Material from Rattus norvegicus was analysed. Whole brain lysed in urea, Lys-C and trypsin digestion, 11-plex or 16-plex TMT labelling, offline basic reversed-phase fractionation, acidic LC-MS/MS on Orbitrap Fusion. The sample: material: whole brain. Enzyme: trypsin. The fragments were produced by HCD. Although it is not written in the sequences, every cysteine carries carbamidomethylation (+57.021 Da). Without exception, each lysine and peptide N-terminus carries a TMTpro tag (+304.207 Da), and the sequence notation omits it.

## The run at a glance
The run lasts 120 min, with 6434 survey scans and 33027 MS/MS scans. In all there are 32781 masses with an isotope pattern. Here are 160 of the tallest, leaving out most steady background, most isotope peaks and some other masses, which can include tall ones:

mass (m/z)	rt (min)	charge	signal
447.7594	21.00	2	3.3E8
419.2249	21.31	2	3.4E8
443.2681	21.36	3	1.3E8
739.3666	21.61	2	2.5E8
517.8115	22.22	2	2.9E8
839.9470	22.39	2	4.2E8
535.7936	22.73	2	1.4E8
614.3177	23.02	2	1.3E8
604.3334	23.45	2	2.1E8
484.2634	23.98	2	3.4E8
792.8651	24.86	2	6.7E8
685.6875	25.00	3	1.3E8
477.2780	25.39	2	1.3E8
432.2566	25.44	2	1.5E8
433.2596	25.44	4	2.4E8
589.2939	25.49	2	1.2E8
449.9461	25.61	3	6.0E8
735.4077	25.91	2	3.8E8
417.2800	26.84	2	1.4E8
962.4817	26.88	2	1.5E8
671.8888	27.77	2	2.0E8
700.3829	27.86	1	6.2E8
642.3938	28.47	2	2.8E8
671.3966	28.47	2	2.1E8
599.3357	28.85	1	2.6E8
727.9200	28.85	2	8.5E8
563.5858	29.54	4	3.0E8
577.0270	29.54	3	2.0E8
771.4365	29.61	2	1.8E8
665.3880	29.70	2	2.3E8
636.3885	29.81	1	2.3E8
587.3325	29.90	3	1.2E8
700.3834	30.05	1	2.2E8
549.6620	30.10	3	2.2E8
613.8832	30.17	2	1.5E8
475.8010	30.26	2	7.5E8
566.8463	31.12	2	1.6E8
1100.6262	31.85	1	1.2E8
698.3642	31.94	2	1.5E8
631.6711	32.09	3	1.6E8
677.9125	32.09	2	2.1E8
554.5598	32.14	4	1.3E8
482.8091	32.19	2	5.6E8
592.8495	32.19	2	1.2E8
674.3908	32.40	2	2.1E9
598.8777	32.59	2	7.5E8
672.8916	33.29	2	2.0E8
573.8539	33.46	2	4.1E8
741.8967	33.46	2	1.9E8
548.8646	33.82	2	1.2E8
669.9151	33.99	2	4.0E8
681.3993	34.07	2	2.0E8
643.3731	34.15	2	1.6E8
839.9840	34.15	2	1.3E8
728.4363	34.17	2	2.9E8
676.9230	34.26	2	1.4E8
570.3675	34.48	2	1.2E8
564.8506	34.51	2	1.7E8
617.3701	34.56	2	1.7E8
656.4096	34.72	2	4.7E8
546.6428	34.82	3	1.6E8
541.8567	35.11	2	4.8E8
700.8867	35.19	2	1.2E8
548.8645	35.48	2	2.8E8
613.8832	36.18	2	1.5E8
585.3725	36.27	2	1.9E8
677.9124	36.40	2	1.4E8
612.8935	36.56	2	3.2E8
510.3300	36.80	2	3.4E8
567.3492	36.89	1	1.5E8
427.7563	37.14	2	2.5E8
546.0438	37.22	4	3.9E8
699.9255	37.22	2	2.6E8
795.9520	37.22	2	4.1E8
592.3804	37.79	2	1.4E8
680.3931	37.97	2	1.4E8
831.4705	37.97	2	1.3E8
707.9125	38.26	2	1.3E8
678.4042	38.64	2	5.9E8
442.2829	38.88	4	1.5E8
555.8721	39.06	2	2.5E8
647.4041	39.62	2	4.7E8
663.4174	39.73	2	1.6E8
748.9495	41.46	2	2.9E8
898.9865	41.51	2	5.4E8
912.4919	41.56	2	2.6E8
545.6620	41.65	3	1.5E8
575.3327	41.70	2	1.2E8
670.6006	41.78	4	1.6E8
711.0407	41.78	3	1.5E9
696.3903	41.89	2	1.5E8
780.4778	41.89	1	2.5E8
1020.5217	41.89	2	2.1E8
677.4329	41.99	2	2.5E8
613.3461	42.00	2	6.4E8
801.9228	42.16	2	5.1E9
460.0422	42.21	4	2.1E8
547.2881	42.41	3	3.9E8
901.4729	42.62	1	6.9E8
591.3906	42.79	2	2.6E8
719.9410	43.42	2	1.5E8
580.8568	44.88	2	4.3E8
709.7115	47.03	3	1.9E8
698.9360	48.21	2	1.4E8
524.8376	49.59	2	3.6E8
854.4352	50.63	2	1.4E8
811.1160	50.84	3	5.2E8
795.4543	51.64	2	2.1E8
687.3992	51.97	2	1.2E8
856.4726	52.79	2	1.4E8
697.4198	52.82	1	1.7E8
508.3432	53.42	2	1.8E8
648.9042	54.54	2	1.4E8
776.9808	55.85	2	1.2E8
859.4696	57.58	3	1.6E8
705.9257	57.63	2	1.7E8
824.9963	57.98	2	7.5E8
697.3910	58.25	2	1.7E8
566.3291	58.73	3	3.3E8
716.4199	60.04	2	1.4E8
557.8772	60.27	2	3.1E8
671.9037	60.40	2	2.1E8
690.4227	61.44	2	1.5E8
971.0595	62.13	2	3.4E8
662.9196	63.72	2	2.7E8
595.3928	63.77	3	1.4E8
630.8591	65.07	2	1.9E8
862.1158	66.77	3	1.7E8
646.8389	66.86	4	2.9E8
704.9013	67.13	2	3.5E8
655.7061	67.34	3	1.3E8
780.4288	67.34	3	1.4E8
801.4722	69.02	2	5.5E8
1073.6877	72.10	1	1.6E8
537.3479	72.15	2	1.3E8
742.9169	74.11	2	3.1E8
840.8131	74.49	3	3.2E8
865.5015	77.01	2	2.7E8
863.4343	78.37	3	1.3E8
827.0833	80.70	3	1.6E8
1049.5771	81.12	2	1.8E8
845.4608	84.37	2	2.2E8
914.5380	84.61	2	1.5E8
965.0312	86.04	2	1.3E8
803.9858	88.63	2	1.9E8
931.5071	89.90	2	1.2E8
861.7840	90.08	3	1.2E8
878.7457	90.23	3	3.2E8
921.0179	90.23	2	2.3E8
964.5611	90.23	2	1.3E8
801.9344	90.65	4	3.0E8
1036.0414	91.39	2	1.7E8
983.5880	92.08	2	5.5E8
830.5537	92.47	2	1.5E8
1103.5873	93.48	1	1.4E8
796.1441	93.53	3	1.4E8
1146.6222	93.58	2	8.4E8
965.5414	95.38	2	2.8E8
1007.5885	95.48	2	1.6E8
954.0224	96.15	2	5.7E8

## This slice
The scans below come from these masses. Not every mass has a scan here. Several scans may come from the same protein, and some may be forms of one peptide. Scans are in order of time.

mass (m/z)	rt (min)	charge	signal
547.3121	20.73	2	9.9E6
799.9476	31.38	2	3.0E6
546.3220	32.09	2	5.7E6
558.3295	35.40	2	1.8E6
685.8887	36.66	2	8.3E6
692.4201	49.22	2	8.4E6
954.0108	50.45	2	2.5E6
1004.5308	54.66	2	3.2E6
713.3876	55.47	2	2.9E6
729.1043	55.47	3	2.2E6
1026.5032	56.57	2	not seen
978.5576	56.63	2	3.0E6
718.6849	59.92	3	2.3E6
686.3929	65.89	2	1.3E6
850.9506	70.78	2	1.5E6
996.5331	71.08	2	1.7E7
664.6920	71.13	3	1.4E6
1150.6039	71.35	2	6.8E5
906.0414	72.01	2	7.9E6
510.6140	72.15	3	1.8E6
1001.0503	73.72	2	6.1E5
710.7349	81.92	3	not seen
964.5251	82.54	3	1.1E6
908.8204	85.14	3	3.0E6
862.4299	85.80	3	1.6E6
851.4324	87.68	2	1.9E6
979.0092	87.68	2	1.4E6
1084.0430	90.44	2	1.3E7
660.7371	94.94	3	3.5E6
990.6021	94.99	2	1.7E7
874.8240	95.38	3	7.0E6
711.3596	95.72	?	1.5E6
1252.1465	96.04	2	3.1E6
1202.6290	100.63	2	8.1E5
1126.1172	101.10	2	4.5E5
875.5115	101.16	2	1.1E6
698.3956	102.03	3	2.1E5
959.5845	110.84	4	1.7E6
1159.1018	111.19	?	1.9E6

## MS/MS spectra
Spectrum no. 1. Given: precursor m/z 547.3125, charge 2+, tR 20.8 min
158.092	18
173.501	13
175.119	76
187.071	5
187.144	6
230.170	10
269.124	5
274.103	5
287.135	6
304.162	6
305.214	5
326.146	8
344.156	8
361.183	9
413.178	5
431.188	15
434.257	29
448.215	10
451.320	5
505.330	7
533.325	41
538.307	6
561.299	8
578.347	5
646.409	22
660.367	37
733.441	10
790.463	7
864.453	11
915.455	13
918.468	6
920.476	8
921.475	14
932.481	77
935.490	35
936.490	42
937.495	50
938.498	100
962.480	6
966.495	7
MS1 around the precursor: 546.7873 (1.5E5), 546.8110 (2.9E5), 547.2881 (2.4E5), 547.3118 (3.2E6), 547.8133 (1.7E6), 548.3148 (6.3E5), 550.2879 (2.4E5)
Top candidate: EVVTGER
Probability: 0.75
Protein: RCG63222 (rCG_63222, A6IZM1), if the peptide is right
Labelled peaks:
175.12 y1+
304.16 y2+
361.18 y3+
561.30 y5+
660.37 y6+
434.26 b1+
533.33 b2+
733.44 b4+
790.46 b5+
158.09 y1-NH3+
287.14 y2-NH3+
344.16 y3-NH3+
505.33 a2+
538.31 prec-H2O++
305.21 tag ion

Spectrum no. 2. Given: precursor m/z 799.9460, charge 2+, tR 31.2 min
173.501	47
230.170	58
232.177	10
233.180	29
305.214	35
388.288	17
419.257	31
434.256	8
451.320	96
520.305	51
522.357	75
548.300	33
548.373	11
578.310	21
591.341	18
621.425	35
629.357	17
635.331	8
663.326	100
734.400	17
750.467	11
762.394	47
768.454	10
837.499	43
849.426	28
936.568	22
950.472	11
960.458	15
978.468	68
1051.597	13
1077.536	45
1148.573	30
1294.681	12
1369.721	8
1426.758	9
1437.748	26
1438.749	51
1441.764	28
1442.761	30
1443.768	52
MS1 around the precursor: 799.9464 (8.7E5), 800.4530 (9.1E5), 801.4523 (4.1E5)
Top candidate: NEDVSEVAK
Probability: 0.99
Protein: Sodium-dependent serotonin transporter (Slc6a4, P31652)
Labelled peaks:
451.32 y1+
522.36 y2+
621.43 y3+
750.47 y4+
837.50 y5+
936.57 y6+
1051.60 y7+
419.26 b1+
548.30 b2+
663.33 b3+
762.39 b4+
849.43 b5+
978.47 b6+
1077.54 b7+
1148.57 b8+
960.46 b6-H2O+
520.31 a2+
635.33 a3+
734.40 a4+
950.47 a6+
305.21 tag ion

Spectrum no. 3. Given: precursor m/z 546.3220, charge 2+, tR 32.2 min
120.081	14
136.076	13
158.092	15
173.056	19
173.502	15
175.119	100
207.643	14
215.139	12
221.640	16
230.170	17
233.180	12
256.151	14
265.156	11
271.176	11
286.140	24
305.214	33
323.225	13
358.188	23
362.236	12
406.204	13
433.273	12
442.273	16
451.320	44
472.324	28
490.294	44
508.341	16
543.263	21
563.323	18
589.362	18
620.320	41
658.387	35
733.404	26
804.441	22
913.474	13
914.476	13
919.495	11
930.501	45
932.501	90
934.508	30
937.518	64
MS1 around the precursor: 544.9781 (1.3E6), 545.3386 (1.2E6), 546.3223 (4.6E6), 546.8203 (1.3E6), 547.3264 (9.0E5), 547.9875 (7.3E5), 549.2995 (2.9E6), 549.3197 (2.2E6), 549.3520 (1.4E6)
Top candidate: EGEIALR
Probability: 0.95
Protein: Acyl-coenzyme A synthetase ACSM4, mitochondrial (Acsm4, Q7TN78)
Labelled peaks:
175.12 y1+
472.32 y4+
658.39 y6+
620.32 b3+
733.40 b4+
804.44 b5+
158.09 y1-NH3+
271.18 y2-NH3+
305.21 tag ion

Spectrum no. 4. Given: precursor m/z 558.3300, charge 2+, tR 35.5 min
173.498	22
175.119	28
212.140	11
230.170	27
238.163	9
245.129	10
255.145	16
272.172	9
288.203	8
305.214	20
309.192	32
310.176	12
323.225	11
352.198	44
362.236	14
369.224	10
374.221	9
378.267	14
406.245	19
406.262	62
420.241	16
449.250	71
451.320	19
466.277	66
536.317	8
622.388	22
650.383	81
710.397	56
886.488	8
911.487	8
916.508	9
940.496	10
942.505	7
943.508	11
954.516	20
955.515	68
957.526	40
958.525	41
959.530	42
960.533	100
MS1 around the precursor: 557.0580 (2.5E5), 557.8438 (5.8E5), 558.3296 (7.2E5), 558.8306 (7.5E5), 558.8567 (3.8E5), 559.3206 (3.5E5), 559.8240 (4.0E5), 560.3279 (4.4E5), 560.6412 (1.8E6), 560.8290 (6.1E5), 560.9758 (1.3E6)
Top candidate: TPFPPPR
Probability: 0.95
Protein: Valine--tRNA ligase (Vars1, Q04462)
Labelled peaks:
175.12 y1+
272.17 y2+
369.22 y3+
466.28 y4+
710.40 y6+
406.26 b1+
650.38 b3+
255.15 y2-NH3+
352.20 y3-NH3+
449.25 y4-NH3+
378.27 a1+
622.39 a3+
245.13 internal PF
305.21 tag ion

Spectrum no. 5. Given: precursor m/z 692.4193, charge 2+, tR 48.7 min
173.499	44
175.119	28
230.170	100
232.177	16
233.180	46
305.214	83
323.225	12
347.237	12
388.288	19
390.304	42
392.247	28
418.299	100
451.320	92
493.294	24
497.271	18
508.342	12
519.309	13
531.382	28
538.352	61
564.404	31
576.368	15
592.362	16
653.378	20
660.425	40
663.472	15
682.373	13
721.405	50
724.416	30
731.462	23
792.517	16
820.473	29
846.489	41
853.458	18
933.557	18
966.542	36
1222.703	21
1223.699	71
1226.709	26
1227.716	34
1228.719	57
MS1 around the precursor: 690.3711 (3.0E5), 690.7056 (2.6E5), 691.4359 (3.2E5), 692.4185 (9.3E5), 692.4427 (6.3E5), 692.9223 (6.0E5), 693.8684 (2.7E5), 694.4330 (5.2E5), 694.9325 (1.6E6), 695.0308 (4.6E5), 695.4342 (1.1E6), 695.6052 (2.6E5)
Top candidate: LLEADSK
Probability: 0.99
Protein: Ecotropic viral integration site 5-like (Evi5l, A0A0G2K1A4)
Labelled peaks:
451.32 y1+
538.35 y2+
653.38 y3+
724.42 y4+
853.46 y5+
966.54 y6+
418.30 b1+
531.38 b2+
660.43 b3+
731.46 b4+
846.49 b5+
390.30 a1+
305.21 tag ion

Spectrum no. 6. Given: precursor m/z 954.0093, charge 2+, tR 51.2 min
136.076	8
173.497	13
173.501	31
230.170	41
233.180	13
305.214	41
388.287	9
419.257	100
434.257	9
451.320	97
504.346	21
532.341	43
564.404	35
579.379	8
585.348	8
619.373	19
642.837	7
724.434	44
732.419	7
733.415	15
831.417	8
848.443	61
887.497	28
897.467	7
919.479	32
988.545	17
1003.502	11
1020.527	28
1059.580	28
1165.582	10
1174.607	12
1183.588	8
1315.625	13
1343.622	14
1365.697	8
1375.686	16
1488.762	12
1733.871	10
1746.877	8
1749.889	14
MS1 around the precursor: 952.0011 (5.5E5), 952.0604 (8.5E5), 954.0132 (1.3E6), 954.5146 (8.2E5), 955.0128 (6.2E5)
Top candidate: NISNDATYCIK
Probability: 0.99
Protein: Endoribonuclease LACTB2 (Lactb2, Q561R9)
Labelled peaks:
451.32 y1+
564.40 y2+
724.43 y3+
887.50 y4+
988.55 y5+
1059.58 y6+
1174.61 y7+
1375.69 y9+
1488.76 y10+
419.26 b1+
532.34 b2+
619.37 b3+
733.42 b4+
848.44 b5+
919.48 b6+
1020.53 b7+
1183.59 b8+
1343.62 b9+
831.42 b5-NH3+
1003.50 b7-NH3+
1165.58 b8-H2O+
504.35 a2+
1315.63 a9+
136.08 immonium Y
305.21 tag ion

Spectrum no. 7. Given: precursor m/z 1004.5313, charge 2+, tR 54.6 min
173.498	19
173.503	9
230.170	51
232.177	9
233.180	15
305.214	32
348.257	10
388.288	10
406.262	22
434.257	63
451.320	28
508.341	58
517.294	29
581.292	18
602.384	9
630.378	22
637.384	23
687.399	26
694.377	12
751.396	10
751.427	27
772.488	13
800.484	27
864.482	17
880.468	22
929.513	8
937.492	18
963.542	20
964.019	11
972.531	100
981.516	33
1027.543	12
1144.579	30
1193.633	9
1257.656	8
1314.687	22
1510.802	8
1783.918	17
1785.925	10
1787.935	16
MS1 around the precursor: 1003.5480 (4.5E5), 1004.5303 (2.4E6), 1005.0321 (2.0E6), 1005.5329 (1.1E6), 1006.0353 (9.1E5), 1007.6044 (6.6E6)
Top candidate: EM[+15.9949]LGLYTENEGK
Probability: 0.99
Protein: Heat shock 70 kDa protein 4 (Hspa4, O88600)
Labelled peaks:
451.32 y1+
508.34 y2+
637.38 y3+
751.43 y4+
880.47 y5+
981.52 y6+
1144.58 y7+
1314.69 y9+
434.26 b1+
581.29 b2+
694.38 b3+
751.40 b4+
864.48 b5+
1027.54 b6+
1510.80 y11-CH4SO+
517.29 b2-CH4SO+
630.38 b3-CH4SO+
687.40 b4-CH4SO+
800.48 b5-CH4SO+
963.54 b6-CH4SO+
1193.63 b8-CH4SO+
406.26 a1+
972.53 prec-CH4SO++
305.21 tag ion

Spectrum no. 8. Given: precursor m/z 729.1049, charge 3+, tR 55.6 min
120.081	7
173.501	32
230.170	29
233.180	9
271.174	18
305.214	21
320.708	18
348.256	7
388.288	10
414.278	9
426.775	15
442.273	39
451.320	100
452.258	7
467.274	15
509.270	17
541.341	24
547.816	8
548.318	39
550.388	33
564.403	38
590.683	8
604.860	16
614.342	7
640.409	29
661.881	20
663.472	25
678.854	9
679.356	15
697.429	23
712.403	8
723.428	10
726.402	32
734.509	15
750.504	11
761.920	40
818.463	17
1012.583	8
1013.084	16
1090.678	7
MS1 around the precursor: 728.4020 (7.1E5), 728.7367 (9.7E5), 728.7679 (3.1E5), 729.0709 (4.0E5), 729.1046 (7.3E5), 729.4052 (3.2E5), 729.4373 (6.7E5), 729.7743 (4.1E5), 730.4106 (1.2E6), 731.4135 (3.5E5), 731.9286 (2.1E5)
Top candidate: KDQDLNEALVK
Probability: 0.99
Protein: Myosin phosphatase Rho interacting protein (Mprip, A0A0G2JUR5)
Labelled peaks:
451.32 y1+
550.39 y2+
663.47 y3+
734.51 y4+
1090.68 y7+
426.78 b2++
548.32 b4++
604.86 b5++
661.88 b6++
726.40 b7++
761.92 b8++
818.46 b9++
723.43 prec-NH3+++
305.21 tag ion

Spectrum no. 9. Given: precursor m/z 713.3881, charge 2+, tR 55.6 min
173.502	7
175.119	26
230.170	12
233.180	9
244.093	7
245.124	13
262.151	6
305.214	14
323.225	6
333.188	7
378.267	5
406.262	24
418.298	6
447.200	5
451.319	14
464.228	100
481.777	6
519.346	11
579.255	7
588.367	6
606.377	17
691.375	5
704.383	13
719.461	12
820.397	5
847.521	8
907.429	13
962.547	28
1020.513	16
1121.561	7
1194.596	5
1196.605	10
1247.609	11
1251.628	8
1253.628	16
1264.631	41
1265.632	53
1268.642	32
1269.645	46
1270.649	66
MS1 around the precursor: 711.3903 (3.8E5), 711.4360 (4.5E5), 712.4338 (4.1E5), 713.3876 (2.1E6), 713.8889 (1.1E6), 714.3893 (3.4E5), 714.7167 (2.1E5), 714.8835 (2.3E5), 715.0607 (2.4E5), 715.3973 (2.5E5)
Top candidate: TLSVECLGSR
Probability: 0.80
Protein: Docking protein 4 (Dok4, B0BNA8), if the peptide is right
Labelled peaks:
175.12 y1+
262.15 y2+
820.40 y7+
907.43 y8+
1020.51 y9+
406.26 b1+
519.35 b2+
606.38 b3+
245.12 y2-NH3+
588.37 b3-H2O+
378.27 a1+
704.38 prec-H2O++
305.21 tag ion

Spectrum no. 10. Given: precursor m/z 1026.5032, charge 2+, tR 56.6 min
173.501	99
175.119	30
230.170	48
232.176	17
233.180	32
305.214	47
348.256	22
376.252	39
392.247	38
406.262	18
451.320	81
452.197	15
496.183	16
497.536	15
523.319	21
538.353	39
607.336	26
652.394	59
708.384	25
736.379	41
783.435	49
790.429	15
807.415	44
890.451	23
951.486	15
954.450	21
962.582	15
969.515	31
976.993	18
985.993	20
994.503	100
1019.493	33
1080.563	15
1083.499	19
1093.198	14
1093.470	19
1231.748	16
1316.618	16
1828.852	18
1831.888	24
Top candidate: STNEAM[+15.9949]EWMNSK
Probability: 0.99
Protein: Heat shock 70 kDa protein 4 (Hspa4, O88600)
Labelled peaks:
451.32 y1+
538.35 y2+
652.39 y3+
783.44 y4+
969.52 y5+
1316.62 y8+
392.25 b1+
607.34 b3+
736.38 b4+
807.42 b5+
954.45 b6+
1083.50 b7+
890.45 b6-CH4SO+
1019.49 b7-CH4SO+
708.38 a4+
994.50 prec-CH4SO++
305.21 tag ion

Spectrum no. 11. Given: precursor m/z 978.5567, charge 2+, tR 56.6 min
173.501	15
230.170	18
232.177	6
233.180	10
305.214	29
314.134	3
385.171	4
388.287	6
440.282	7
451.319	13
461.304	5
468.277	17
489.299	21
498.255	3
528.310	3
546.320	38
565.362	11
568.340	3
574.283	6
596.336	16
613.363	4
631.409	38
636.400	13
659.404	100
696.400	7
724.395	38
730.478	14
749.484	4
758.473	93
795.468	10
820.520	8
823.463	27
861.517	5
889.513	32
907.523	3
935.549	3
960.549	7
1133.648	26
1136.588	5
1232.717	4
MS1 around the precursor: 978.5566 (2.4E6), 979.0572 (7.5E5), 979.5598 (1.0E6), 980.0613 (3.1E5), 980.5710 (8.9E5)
Top candidate: YQQVPTDALANK
Probability: 0.99
Protein: La ribonucleoprotein 1, translational regulator (Larp1, A0A8I6GJC3)
Labelled peaks:
451.32 y1+
565.36 y2+
636.40 y3+
749.48 y4+
820.52 y5+
935.55 y6+
1133.65 y8+
1232.72 y9+
468.28 b1+
596.34 b2+
724.40 b3+
823.46 b4+
1136.59 b7+
440.28 a1+
568.34 a2+
696.40 a3+
795.47 a4+
314.13 internal PTD
385.17 internal PTDA
498.26 internal PTDAL
305.21 tag ion

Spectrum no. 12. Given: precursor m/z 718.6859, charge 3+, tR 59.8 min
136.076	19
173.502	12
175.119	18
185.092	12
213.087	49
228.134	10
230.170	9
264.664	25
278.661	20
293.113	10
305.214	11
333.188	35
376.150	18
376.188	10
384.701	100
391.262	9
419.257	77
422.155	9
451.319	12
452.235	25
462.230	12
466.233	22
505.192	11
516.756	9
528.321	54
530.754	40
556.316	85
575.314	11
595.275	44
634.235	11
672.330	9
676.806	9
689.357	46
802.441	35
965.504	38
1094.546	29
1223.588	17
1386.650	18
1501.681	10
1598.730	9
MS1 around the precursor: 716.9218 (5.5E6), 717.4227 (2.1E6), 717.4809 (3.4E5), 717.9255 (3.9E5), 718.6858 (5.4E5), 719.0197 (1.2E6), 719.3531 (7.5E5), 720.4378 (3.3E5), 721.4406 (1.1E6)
Top candidate: NHPDYEEYINLEGTR
Probability: 0.99
Protein: Rho GTPase-activating protein 5 (Arhgap5, A6HBI5)
Labelled peaks:
175.12 y1+
333.19 y3+
462.23 y4+
575.31 y5+
689.36 y6+
802.44 y7+
965.50 y8+
1094.55 y9+
1223.59 y10+
1386.65 y11+
1501.68 y12+
1598.73 y13+
419.26 b1+
556.32 b2+
278.66 b2++
384.70 b4++
466.23 b5++
530.75 b6++
595.28 b7++
676.81 b8++
672.33 y6-NH3+
376.19 b4-NH3++
391.26 a1+
528.32 a2+
185.09 internal PD-CO
213.09 internal PD
228.13 internal IN
293.11 internal YE
376.15 internal PDY
422.16 internal YEE
505.19 internal PDYE
634.24 internal PDYEE
136.08 immonium Y
305.21 tag ion

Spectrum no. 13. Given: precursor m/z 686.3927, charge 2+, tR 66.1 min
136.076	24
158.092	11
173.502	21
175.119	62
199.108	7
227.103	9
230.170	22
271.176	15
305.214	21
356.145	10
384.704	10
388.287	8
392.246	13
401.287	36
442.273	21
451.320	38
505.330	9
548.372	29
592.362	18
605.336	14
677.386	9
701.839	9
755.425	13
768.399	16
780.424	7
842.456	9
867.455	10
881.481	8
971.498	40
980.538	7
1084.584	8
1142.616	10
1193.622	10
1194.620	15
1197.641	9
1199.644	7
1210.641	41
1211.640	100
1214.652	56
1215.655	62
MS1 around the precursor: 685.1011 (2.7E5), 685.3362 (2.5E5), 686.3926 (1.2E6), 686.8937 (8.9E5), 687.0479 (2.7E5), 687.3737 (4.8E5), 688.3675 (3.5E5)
Top candidate: SLSYSEILR
Probability: 0.99
Protein: Engulfment and cell motility 2 (Elmo2, A0A8I6G6K9)
Labelled peaks:
175.12 y1+
401.29 y3+
780.42 y6+
867.46 y7+
980.54 y8+
392.25 b1+
505.33 b2+
592.36 b3+
755.43 b4+
842.46 b5+
971.50 b6+
1084.58 b7+
158.09 y1-NH3+
271.18 y2-NH3+
677.39 prec-H2O++
136.08 immonium Y
305.21 tag ion

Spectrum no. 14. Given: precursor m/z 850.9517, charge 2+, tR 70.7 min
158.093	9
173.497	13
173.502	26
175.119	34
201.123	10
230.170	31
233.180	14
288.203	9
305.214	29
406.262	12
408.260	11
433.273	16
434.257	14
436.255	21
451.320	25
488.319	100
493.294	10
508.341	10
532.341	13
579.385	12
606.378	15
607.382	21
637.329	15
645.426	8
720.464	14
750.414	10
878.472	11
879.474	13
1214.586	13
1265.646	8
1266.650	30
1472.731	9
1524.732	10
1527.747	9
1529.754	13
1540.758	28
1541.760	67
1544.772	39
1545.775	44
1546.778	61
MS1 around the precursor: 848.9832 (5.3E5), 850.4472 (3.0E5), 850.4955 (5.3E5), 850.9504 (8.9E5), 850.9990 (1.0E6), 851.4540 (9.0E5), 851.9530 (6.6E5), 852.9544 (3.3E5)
Top candidate: MGSGIQYGDISLR
Probability: 0.99
Protein: Ras-related protein Rab-4B (Rab4b, P51146)
Labelled peaks:
175.12 y1+
288.20 y2+
488.32 y4+
1265.65 y12+
436.26 b1+
637.33 b4+
750.41 b5+
878.47 b6+
158.09 y1-NH3+
408.26 a1+
305.21 tag ion

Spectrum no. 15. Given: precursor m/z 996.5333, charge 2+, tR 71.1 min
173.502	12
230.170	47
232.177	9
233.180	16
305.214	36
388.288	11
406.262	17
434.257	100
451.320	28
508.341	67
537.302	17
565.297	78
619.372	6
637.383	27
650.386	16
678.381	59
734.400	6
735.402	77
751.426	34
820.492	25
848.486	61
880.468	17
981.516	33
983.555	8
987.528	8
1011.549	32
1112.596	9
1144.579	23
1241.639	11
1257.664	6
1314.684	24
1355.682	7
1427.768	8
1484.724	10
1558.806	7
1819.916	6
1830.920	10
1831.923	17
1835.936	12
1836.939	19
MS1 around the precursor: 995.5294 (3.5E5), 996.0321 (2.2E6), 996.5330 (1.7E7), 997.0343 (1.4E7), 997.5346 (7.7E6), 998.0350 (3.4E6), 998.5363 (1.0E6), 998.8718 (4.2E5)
Against scan 7, this peptide measures about 16.00 Da lighter. The peaks in common include scan 7's y1+, y2+, y3+, y4+, y5+, y6+, y7+ and y9+. Moved by the same mass: scan 7's b2+ to 565.30, b3+ to 678.38, b4+ to 735.40, b5+ to 848.49, b6+ to 1011.55.
Top candidate: EMLGLYTENEGK
Probability: 0.99
Protein: Heat shock 70 kDa protein 4 (Hspa4, O88600)
Labelled peaks:
451.32 y1+
508.34 y2+
637.38 y3+
751.43 y4+
880.47 y5+
981.52 y6+
1144.58 y7+
1257.66 y8+
1314.68 y9+
1427.77 y10+
1558.81 y11+
434.26 b1+
565.30 b2+
678.38 b3+
735.40 b4+
848.49 b5+
1011.55 b6+
1112.60 b7+
1241.64 b8+
1355.68 b9+
1484.72 b10+
619.37 y3-H2O+
734.40 y4-NH3+
406.26 a1+
537.30 a2+
650.39 a3+
820.49 a5+
983.56 a6+
987.53 prec-H2O++
305.21 tag ion

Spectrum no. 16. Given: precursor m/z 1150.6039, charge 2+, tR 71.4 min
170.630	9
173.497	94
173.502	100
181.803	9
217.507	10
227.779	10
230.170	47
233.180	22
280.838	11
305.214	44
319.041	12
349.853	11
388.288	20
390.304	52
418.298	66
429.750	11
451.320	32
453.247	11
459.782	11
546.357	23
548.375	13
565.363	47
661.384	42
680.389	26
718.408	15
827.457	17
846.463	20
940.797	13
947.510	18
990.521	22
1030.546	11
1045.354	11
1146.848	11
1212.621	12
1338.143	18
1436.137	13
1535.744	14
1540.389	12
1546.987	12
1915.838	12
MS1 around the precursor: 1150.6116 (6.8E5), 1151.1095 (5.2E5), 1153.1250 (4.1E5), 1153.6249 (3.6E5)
Top candidate: IQDGQTTYVYFDNK
Probability: 0.99
Protein: Junctional adhesion molecule C (Jam3, Q68FQ2)
Labelled peaks:
451.32 y1+
565.36 y2+
680.39 y3+
827.46 y4+
990.52 y5+
418.30 b1+
546.36 b2+
661.38 b3+
718.41 b4+
846.46 b5+
947.51 b6+
1030.55 b7-H2O+
390.30 a1+
305.21 tag ion

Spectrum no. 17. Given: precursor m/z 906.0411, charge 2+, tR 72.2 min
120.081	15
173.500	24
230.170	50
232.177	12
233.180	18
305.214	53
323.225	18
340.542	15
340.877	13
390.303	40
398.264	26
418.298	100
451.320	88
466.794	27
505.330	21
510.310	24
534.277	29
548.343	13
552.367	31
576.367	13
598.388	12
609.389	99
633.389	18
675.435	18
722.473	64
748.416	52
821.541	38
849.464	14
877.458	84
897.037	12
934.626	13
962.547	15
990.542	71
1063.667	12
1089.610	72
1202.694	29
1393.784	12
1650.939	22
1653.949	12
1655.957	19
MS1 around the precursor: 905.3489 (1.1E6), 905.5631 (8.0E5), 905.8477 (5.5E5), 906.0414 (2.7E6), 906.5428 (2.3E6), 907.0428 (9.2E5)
Top candidate: LSQDEIVLGTK
Probability: 0.99
Protein: Kinesin light chain (Klc2, A0A8I5Y868)
Labelled peaks:
451.32 y1+
552.37 y2+
609.39 y3+
722.47 y4+
821.54 y5+
934.63 y6+
1063.67 y7+
1393.78 y10+
418.30 b1+
505.33 b2+
633.39 b3+
748.42 b4+
877.46 b5+
990.54 b6+
1089.61 b7+
1202.69 b8+
390.30 a1+
849.46 a5+
962.55 a6+
897.04 prec-H2O++
305.21 tag ion

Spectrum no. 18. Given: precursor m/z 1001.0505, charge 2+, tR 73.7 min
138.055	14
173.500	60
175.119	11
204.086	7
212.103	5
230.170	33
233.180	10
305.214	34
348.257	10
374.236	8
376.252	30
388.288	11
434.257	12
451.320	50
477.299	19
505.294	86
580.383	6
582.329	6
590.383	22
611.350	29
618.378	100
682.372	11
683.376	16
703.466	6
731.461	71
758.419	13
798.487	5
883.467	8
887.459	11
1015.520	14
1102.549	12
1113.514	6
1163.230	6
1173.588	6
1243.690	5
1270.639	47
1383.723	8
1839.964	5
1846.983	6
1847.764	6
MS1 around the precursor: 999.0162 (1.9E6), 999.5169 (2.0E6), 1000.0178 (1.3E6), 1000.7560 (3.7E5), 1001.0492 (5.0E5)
Top candidate: AEILPASGAEFCK
Probability: 0.99
Protein: Trafficking protein particle complex subunit 10 (Trappc10, F1MAQ4)
Labelled peaks:
451.32 y1+
611.35 y2+
758.42 y3+
887.46 y4+
1015.52 y6+
1102.55 y7+
1173.59 y8+
1270.64 y9+
1383.72 y10+
376.25 b1+
505.29 b2+
618.38 b3+
731.46 b4+
1243.69 b10+
348.26 a1+
477.30 a2+
590.38 a3+
703.47 a4+
305.21 tag ion

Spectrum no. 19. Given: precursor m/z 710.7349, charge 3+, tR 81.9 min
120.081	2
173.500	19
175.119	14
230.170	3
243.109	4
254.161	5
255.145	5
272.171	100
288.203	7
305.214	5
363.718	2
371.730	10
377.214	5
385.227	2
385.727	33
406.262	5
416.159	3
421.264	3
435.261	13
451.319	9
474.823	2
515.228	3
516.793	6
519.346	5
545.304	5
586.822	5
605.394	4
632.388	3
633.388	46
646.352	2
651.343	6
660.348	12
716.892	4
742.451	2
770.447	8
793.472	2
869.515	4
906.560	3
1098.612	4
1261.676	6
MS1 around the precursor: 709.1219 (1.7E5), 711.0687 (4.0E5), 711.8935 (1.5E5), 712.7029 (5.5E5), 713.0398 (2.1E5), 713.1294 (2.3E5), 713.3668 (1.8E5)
Top candidate: TLNHVYGTELVVLDPR
Probability: 0.99
Protein: Melanoma-associated antigen E1 (Magee1, A1A5P9)
Labelled peaks:
175.12 y1+
272.17 y2+
1098.61 y10+
1261.68 y11+
406.26 b1+
519.35 b2+
633.39 b3+
770.45 b4+
385.73 b4++
869.52 b5+
435.26 b5++
516.79 b6++
545.30 b7++
660.35 b9++
716.89 b10++
254.16 y2-H2O+
255.15 y2-NH3+
377.21 b4-NH3++
586.82 b8-H2O++
651.34 b9-H2O++
605.39 a3+
742.45 a4+
305.21 tag ion

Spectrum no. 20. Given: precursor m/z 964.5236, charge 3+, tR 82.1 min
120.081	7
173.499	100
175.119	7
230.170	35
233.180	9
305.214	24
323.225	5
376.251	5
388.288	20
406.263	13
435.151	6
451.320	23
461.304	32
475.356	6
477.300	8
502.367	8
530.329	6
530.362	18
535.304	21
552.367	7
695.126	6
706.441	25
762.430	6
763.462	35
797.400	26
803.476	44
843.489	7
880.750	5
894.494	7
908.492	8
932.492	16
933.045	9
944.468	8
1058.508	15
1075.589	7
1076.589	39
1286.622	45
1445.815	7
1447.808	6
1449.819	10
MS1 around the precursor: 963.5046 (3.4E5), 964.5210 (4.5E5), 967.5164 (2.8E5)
Top candidate: TEFDFNIDPKPSEGPGTK
Probability: 0.99
Protein: Cyclin-dependent kinase-like 5 (Cdkl5, A0A8I5ZVL4)
Labelled peaks:
451.32 y1+
552.37 y2+
706.44 y4+
763.46 y5+
1076.59 y8+
803.48 y10++
406.26 b1+
535.30 b2+
797.40 b4+
944.47 b5+
1058.51 b6+
1286.62 b8+
908.49 b10++
502.37 internal PK-CO
530.36 internal PK
843.49 internal PKPSE
120.08 immonium F
305.21 tag ion

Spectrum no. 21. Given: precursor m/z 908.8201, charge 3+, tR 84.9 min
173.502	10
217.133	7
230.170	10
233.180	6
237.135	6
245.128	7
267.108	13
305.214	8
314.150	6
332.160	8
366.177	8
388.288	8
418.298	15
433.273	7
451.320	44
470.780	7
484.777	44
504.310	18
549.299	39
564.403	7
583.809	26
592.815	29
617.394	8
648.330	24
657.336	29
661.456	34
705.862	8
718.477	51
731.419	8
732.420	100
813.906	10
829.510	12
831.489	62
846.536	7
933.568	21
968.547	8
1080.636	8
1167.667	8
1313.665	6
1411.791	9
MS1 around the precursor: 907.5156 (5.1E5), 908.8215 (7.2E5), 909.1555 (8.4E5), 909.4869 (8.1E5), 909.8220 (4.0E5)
Top candidate: GAALDVHESEPFSFSQGPLK
Probability: 0.99
Protein: C-terminal-binding protein 1 (Ctbp1, Q9Z2F5)
Labelled peaks:
451.32 y1+
564.40 y2+
661.46 y3+
718.48 y4+
846.54 y5+
933.57 y6+
1080.64 y7+
1167.67 y8+
1411.79 y10+
433.27 b2+
504.31 b3+
617.39 b4+
732.42 b5+
831.49 b6+
968.55 b7+
484.78 b7++
549.30 b8++
592.82 b9++
1313.67 b10+
657.34 b10++
705.86 b11++
829.51 y5-NH3+
583.81 b9-H2O++
648.33 b10-H2O++
813.91 b13-H2O++
217.13 internal PF-CO
237.14 internal VH
245.13 internal PF
267.11 internal HE
314.15 internal PFS-H2O
332.16 internal PFS
366.18 internal VHE
305.21 tag ion

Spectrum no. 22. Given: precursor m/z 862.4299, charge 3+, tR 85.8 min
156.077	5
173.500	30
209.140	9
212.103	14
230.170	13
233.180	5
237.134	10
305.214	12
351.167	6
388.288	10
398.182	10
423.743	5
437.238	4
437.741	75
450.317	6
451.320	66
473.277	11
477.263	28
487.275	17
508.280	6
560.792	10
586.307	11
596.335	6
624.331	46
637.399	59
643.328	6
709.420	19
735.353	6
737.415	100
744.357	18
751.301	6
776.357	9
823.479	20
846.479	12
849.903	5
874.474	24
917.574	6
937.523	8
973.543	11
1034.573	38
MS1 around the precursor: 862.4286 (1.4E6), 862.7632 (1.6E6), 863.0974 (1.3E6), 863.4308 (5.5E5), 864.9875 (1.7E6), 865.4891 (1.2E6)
Top candidate: GDFIHVM[+15.9949]DNSDPNWWK
Probability: 0.99
Protein: Growth factor receptor-bound protein 2 (Grb2, P62994)
Labelled peaks:
451.32 y1+
637.40 y2+
823.48 y3+
937.52 y4+
1034.57 y5+
477.26 b2+
624.33 b3+
737.42 b4+
874.47 b5+
437.74 b5++
973.54 b6+
487.28 b6++
560.79 b7++
776.36 b11++
596.34 a3+
709.42 a4+
846.48 a5+
209.14 internal HV-CO
212.10 internal PN
237.13 internal HV
398.18 internal PNW
305.21 tag ion

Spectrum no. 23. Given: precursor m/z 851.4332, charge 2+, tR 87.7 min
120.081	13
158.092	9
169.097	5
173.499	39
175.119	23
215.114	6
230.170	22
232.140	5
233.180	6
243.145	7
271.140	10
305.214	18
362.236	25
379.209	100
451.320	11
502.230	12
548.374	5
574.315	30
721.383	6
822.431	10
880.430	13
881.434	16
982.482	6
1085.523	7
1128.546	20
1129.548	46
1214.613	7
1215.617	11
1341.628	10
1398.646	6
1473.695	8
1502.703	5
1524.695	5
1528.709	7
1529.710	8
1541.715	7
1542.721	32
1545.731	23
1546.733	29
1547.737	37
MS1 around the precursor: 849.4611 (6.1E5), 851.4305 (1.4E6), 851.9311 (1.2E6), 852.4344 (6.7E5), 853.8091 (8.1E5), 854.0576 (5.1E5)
Top candidate: GPDFTPAFADFGR
Probability: 0.99
Protein: Eukaryotic translation initiation factor 4 gamma, 3 (Eif4g3, A0A8I6A378)
Labelled peaks:
175.12 y1+
232.14 y2+
379.21 y3+
880.43 y8+
1128.55 y10+
362.24 b1+
574.32 b3+
721.38 b4+
822.43 b5+
158.09 y1-NH3+
215.11 y2-NH3+
502.23 internal PAFAD
120.08 immonium F
305.21 tag ion

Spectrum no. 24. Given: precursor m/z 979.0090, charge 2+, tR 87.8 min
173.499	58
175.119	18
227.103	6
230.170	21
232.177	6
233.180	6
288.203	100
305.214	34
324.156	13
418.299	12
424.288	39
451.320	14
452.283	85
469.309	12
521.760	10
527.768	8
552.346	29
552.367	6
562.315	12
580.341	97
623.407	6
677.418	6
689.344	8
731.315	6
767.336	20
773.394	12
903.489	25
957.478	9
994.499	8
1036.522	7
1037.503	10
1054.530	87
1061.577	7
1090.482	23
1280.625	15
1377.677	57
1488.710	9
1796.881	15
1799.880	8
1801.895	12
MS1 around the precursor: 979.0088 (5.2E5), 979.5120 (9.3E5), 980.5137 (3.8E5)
Top candidate: FQPPEPPSPWSDIR
Probability: 0.99
Protein: Neuroligin-1 (Nlgn1, Q62765)
Labelled peaks:
175.12 y1+
288.20 y2+
773.39 y6+
957.48 y8+
1054.53 y9+
527.77 y9++
1280.63 y11+
1377.68 y12+
689.34 y12++
452.28 b1+
580.34 b2+
903.49 b5+
1036.52 y9-H2O+
1037.50 y9-NH3+
1488.71 y13-NH3+
424.29 a1+
552.35 a2+
227.10 internal PE
324.16 internal PPE
305.21 tag ion

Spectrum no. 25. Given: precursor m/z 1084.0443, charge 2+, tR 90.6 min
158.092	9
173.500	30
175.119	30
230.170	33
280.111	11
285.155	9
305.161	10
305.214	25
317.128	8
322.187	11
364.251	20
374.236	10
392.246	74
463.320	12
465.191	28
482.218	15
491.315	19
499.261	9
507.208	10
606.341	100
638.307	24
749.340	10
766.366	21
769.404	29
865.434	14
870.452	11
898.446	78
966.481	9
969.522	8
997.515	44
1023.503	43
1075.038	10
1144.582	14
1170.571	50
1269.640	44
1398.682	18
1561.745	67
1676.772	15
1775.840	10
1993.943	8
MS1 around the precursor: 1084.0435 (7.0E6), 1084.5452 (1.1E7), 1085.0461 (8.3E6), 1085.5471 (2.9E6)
Top candidate: SVDYEVFGTVQGVCFR
Probability: 0.99
Protein: Acylphosphatase-2 (Acyp2, P35745)
Labelled peaks:
175.12 y1+
322.19 y2+
482.22 y3+
638.31 y5+
766.37 y6+
865.43 y7+
966.48 y8+
1023.50 y9+
1170.57 y10+
1269.64 y11+
1398.68 y12+
1561.75 y13+
1676.77 y14+
1775.84 y15+
392.25 b1+
491.32 b2+
606.34 b3+
769.40 b4+
898.45 b5+
997.52 b6+
1144.58 b7+
158.09 y1-NH3+
305.16 y2-NH3+
465.19 y3-NH3+
749.34 y6-NH3+
364.25 a1+
463.32 a2+
870.45 a5+
969.52 a6+
1075.04 prec-H2O++
285.16 internal VQG
317.13 internal GVC
507.21 internal VDYE
305.21 tag ion

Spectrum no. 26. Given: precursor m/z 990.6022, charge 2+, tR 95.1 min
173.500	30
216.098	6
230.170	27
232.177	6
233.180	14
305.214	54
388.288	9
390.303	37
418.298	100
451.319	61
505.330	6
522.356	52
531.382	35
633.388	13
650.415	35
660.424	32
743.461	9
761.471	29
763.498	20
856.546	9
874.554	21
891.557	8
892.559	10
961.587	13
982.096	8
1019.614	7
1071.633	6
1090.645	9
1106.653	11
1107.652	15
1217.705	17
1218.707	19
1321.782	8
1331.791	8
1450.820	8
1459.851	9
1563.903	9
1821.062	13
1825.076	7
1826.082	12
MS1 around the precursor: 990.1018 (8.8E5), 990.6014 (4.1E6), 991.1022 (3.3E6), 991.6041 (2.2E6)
Top candidate: IIETLSQQLQAK
Probability: 0.99
Protein: Prefoldin subunit 2 (Pfdn2, B0BN18)
Labelled peaks:
451.32 y1+
522.36 y2+
650.42 y3+
763.50 y4+
891.56 y5+
1019.61 y6+
1106.65 y7+
418.30 b1+
531.38 b2+
660.42 b3+
761.47 b4+
874.55 b5+
961.59 b6+
1217.71 b8+
505.33 y2-NH3+
633.39 y3-NH3+
743.46 b4-H2O+
856.55 b5-H2O+
1071.63 b7-H2O+
390.30 a1+
982.10 prec-NH3++
216.10 internal SQ
305.21 tag ion
1218.71 b8+ isotope

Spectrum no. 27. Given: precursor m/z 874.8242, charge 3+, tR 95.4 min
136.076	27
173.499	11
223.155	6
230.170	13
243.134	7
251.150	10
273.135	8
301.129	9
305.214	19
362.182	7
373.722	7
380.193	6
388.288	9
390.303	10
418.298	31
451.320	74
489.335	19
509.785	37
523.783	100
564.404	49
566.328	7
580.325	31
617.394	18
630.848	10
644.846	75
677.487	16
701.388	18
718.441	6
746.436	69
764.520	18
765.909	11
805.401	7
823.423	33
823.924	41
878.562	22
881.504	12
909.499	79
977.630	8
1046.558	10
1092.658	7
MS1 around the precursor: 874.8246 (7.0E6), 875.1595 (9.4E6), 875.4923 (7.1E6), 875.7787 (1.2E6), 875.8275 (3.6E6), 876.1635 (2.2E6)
Top candidate: IAQEYHLELEDVNSLLK
Probability: 0.99
Protein: NADH dehydrogenase [ubiquinone] 1 alpha subcomplex assembly factor 4 (Ndufaf4, Q9NQR8)
Labelled peaks:
451.32 y1+
564.40 y2+
677.49 y3+
764.52 y4+
878.56 y5+
977.63 y6+
1092.66 y7+
418.30 b1+
489.34 b2+
617.39 b3+
746.44 b4+
909.50 b5+
1046.56 b6+
523.78 b6++
580.33 b7++
644.85 b8++
701.39 b9++
765.91 b10++
823.42 b11++
390.30 a1+
718.44 a4+
881.50 a5+
223.16 internal HL-CO
243.13 internal LE
251.15 internal HL
273.14 internal YH-CO
301.13 internal YH
362.18 internal HLE-H2O
380.19 internal HLE
136.08 immonium Y
305.21 tag ion
823.92 b11++ isotope

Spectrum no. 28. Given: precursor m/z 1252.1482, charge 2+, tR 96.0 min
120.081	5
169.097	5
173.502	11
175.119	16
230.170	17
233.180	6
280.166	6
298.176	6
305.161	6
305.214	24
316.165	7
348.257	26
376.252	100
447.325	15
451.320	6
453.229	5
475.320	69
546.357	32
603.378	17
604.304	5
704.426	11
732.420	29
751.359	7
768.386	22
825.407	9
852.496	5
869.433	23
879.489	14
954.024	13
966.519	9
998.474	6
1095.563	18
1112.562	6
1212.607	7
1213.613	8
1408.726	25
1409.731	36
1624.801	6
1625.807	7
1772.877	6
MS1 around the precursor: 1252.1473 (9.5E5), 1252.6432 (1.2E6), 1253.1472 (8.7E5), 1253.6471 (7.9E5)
Top candidate: AVAGEFSEPVTLETPAFMFR
Probability: 0.99
Protein: Fibronectin type III and SPRY domain-containing protein 1 (Fsd1, A0A9K3Y875)
Labelled peaks:
175.12 y1+
453.23 y3+
768.39 y6+
869.43 y7+
998.47 y8+
1212.61 y10+
1408.73 y12+
1624.80 y14+
376.25 b1+
475.32 b2+
546.36 b3+
603.38 b4+
732.42 b5+
879.49 b6+
966.52 b7+
1095.56 b8+
305.16 y2-NH3+
751.36 y6-NH3+
348.26 a1+
447.33 a2+
704.43 a5+
169.10 internal PA
280.17 internal PVT-H2O
298.18 internal PVT
316.17 internal PAF
120.08 immonium F
305.21 tag ion
1213.61 y10+ isotope
1409.73 y12+ isotope
1625.81 y14+ isotope

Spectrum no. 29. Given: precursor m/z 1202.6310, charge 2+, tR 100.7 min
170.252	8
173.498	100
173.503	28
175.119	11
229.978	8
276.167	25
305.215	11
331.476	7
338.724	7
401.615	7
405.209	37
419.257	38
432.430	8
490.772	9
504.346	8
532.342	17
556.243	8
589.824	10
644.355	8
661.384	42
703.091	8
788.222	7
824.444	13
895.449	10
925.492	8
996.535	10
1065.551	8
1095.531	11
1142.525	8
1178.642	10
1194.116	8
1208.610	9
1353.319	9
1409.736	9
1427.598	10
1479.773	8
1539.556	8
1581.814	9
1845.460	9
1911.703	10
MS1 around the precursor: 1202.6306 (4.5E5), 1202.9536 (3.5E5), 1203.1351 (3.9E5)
Top candidate: NLEYTASLLEAVYIDETR
Probability: 0.99
Protein: Dual specificity calcium/calmodulin-dependent 3',5'-cyclic nucleotide phosphodiesterase 1B (Pde1b, Q01066)
Labelled peaks:
175.12 y1+
276.17 y2+
405.21 y3+
895.45 y7+
1095.53 y9+
1208.61 y10+
1479.77 y13+
419.26 b1+
532.34 b2+
661.38 b3+
824.44 b4+
925.49 b5+
996.54 b6+
644.36 b3-NH3+
1065.55 b7-H2O+
1178.64 b8-H2O+
504.35 a2+
1194.12 prec-NH3++
305.22 tag ion

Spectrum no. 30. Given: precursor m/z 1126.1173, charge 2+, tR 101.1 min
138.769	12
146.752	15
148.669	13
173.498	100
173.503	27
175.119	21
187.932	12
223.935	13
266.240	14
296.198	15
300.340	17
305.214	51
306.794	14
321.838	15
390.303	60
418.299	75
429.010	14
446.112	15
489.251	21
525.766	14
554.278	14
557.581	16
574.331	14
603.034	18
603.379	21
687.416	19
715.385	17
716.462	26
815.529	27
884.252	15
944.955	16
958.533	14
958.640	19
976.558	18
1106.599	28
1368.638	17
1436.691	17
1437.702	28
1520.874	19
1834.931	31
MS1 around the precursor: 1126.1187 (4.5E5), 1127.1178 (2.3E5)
Top candidate: IANLVSEDEAAFLASLQR
Probability: 0.90
Protein: Alanine--tRNA ligase, mitochondrial (Aars2, D3ZX08)
Labelled peaks:
175.12 y1+
574.33 y5+
687.42 y6+
976.56 y9+
1436.69 y13+
418.30 b1+
603.38 b3+
716.46 b4+
815.53 b5+
390.30 a1+
305.21 tag ion
1437.70 y13+ isotope

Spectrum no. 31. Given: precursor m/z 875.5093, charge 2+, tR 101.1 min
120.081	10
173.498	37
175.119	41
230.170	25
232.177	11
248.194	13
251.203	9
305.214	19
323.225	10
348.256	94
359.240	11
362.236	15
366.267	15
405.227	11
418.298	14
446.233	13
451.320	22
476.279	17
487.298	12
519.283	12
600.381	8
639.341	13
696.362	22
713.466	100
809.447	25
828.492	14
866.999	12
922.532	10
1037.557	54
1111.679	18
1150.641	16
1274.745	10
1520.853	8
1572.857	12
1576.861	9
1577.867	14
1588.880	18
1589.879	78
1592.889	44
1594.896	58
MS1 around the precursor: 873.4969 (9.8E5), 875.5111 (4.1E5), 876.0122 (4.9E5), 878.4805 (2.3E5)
Top candidate: GNYGLLDLIQALR
Probability: 0.99
Protein: Neuroligin-1 (Nlgn1, Q62765)
Labelled peaks:
175.12 y1+
359.24 y3+
487.30 y4+
600.38 y5+
713.47 y6+
828.49 y7+
1111.68 y10+
1274.75 y11+
362.24 b1+
476.28 b2+
639.34 b3+
696.36 b4+
809.45 b5+
922.53 b6+
1037.56 b7+
1150.64 b8+
867.00 prec-NH3++
305.21 tag ion

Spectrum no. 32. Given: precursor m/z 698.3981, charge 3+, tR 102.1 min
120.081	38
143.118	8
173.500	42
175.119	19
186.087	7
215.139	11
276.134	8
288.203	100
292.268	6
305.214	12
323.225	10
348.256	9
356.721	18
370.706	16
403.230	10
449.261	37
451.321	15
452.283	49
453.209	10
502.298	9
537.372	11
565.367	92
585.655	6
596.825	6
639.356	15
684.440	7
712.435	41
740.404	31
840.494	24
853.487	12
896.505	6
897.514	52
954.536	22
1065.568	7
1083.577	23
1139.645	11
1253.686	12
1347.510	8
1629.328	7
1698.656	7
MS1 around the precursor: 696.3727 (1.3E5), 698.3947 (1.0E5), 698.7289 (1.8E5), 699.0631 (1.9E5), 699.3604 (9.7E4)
Top candidate: FLFQGLETLTHVDLR
Probability: 0.99
Protein: Leucine-rich repeat LGI family, member 4 (Lgi4, F7FDT1)
Labelled peaks:
175.12 y1+
288.20 y2+
403.23 y3+
502.30 y4+
639.36 y5+
740.40 y6+
370.71 y6++
853.49 y7+
954.54 y8+
1083.58 y9+
1253.69 y11+
452.28 b1+
565.37 b2+
712.44 b3+
840.49 b4+
897.51 b5+
1139.65 b7+
1065.57 y9-H2O+
537.37 a2+
684.44 a3+
186.09 internal QG
215.14 internal TL
276.13 internal FQ
453.21 internal THVD
120.08 immonium F
305.21 tag ion

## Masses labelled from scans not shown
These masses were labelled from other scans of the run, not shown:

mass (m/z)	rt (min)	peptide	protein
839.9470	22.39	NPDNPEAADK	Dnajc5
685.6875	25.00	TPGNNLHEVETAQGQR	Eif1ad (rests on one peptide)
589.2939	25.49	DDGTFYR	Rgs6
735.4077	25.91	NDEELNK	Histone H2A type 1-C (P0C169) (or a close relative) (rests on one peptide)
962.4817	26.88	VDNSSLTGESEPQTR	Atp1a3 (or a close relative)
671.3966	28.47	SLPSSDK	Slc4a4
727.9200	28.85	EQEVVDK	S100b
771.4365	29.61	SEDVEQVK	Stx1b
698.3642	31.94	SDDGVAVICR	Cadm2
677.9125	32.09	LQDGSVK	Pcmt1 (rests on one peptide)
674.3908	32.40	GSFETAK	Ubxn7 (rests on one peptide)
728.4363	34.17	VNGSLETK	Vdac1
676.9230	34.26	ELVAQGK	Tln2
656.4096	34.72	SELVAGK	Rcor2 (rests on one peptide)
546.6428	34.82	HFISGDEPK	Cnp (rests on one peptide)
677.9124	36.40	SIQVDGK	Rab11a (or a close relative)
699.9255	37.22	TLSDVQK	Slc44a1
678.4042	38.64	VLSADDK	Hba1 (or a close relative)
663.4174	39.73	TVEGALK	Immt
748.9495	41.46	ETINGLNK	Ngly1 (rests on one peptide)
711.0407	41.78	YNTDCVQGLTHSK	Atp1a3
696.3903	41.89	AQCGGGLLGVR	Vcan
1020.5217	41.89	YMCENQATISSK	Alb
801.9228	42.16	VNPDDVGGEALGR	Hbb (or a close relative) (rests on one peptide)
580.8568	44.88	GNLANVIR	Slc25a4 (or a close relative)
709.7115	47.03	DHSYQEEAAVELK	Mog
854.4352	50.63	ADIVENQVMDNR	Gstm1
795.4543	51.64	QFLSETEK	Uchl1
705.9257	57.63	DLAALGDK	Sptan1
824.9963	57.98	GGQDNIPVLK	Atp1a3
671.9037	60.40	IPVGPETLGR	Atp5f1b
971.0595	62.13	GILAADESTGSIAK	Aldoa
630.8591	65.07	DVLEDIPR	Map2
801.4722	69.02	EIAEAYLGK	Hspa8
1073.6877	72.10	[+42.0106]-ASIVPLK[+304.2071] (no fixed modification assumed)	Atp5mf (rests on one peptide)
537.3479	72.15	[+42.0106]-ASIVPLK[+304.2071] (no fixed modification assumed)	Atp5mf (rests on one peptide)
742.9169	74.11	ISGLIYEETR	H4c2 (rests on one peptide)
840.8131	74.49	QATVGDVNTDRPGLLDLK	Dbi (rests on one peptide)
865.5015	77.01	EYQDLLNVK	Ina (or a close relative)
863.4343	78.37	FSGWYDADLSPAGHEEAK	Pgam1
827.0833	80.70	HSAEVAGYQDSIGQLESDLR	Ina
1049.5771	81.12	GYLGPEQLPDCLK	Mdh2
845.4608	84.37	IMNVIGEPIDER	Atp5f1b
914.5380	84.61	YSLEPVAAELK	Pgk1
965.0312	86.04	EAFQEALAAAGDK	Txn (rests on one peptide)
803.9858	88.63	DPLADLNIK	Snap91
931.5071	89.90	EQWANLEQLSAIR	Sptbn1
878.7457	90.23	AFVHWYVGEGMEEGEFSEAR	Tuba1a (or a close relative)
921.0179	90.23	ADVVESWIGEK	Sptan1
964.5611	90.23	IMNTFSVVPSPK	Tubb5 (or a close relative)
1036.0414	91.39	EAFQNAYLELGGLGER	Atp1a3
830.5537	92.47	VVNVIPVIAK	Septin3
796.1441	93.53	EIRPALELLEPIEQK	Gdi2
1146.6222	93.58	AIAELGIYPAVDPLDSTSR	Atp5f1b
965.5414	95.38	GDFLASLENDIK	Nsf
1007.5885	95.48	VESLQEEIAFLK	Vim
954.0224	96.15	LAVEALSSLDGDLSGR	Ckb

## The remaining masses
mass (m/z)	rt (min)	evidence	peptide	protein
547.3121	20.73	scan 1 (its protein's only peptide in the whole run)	EVVTGER (uncertain)	RCG63222 (A6IZM1), if the peptide is right (rests on one peptide)
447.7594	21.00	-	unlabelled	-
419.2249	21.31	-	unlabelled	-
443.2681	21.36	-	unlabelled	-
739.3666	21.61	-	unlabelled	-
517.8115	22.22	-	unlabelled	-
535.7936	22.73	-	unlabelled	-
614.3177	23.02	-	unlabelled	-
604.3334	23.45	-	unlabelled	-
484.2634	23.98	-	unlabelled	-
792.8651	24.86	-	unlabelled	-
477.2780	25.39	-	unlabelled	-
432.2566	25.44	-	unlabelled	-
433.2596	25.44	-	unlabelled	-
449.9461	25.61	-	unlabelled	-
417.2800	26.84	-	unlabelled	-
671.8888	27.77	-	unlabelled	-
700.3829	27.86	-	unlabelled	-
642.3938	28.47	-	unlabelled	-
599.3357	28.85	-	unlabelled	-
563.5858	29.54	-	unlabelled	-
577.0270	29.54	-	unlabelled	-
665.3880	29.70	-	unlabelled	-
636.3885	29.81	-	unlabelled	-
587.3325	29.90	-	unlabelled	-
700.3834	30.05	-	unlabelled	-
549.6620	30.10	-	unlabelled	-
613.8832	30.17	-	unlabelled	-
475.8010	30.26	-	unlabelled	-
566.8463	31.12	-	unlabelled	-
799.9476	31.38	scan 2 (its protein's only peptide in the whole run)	NEDVSEVAK	Slc6a4 (rests on one peptide)
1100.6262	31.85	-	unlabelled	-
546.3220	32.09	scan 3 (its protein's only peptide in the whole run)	EGEIALR	Acsm4 (rests on one peptide)
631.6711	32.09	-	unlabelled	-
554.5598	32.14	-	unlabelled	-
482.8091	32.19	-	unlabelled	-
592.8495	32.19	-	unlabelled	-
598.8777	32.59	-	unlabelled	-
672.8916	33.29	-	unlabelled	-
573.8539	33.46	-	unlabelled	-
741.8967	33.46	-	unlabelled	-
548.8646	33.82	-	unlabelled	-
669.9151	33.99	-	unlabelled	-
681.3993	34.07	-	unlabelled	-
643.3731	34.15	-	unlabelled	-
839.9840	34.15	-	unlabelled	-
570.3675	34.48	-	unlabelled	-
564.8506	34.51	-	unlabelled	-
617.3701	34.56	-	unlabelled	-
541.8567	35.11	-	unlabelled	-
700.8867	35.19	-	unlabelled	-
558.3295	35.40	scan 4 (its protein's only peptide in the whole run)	TPFPPPR	Vars1 (rests on one peptide)
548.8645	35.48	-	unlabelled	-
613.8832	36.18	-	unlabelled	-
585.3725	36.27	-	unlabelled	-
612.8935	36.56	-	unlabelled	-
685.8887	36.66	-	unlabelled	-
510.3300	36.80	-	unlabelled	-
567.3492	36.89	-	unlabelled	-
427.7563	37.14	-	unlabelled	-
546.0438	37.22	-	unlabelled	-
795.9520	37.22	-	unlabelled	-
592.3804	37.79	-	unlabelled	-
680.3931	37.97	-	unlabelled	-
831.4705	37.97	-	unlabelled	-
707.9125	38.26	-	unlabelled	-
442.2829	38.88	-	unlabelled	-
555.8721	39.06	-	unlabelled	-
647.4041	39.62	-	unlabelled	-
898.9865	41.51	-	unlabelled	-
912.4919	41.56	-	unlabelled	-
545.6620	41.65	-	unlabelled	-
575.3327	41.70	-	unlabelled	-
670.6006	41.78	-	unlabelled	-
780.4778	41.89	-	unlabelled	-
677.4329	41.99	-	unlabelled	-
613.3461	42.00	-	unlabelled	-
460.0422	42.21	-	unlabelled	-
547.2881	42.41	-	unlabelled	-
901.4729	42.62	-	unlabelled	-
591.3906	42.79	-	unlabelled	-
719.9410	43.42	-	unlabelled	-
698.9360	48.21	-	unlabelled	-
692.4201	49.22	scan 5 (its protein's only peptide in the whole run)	LLEADSK	Evi5l (rests on one peptide)
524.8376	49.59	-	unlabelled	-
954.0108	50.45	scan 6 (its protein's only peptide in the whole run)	NISNDATYCIK	Lactb2 (rests on one peptide)
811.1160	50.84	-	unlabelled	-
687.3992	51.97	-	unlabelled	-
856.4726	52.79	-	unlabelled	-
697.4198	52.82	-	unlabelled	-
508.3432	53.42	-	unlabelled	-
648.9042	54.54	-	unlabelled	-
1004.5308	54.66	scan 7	EM[+15.9949]LGLYTENEGK	Hspa4
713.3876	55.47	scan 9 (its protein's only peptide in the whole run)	TLSVECLGSR (uncertain)	Dok4, if the peptide is right (rests on one peptide)
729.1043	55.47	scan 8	KDQDLNEALVK	Mprip
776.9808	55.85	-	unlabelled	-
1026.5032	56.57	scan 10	STNEAM[+15.9949]EWMNSK	Hspa4
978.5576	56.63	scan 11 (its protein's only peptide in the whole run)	YQQVPTDALANK	Larp1 (rests on one peptide)
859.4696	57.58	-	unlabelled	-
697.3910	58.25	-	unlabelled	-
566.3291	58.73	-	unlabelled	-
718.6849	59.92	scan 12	NHPDYEEYINLEGTR	Arhgap5
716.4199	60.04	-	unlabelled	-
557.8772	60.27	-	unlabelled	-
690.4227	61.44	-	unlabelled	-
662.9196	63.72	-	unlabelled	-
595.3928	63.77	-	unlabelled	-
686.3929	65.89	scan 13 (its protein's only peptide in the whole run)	SLSYSEILR	Elmo2 (rests on one peptide)
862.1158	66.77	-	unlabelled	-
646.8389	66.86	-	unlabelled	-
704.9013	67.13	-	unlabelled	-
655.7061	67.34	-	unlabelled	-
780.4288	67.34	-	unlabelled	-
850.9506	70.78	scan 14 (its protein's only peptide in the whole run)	MGSGIQYGDISLR	Rab4b (rests on one peptide)
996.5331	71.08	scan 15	EMLGLYTENEGK	Hspa4
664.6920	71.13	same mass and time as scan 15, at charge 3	EMLGLYTENEGK	Hspa4
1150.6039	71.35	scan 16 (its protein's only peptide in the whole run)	IQDGQTTYVYFDNK	Jam3 (rests on one peptide)
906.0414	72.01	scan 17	LSQDEIVLGTK	Klc2
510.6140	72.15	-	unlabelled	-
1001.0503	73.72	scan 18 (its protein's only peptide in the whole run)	AEILPASGAEFCK	Trappc10 (rests on one peptide)
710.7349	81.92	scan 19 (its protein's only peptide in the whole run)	TLNHVYGTELVVLDPR	Magee1 (rests on one peptide)
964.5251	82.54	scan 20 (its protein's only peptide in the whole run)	TEFDFNIDPKPSEGPGTK	Cdkl5 (rests on one peptide)
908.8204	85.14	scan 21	GAALDVHESEPFSFSQGPLK	Ctbp1
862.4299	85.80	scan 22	GDFIHVM[+15.9949]DNSDPNWWK	Grb2
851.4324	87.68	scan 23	GPDFTPAFADFGR	Eif4g3
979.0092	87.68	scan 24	FQPPEPPSPWSDIR	Nlgn1
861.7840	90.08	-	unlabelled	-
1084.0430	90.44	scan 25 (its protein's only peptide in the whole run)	SVDYEVFGTVQGVCFR	Acyp2 (rests on one peptide)
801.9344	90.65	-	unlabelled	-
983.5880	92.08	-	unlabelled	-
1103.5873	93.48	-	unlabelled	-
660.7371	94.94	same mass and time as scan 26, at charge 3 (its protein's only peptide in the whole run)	IIETLSQQLQAK	Pfdn2 (rests on one peptide)
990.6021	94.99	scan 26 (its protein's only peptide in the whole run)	IIETLSQQLQAK	Pfdn2 (rests on one peptide)
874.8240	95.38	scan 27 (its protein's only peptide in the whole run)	IAQEYHLELEDVNSLLK	Ndufaf4 (rests on one peptide)
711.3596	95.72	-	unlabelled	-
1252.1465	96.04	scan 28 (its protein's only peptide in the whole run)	AVAGEFSEPVTLETPAFMFR	Fsd1 (rests on one peptide)
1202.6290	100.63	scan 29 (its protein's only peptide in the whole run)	NLEYTASLLEAVYIDETR	Pde1b (rests on one peptide)
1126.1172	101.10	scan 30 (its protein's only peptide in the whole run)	IANLVSEDEAAFLASLQR	Aars2 (rests on one peptide)
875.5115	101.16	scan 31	GNYGLLDLIQALR	Nlgn1
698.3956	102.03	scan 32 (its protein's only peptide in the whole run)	FLFQGLETLTHVDLR	Lgi4 (rests on one peptide)
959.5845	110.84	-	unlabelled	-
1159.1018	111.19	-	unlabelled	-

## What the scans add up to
- Scans 7, 10 and 15: 2 peptides of Heat shock 70 kDa protein 4 (Hspa4, O88600). These scans cover residues 592-603 and 737-748 of its 840 residues.
- Scans 24 and 31: 2 peptides of Neuroligin-1 (Nlgn1, Q62765). These scans cover residues 95-108 and 247-259 of its 843 residues.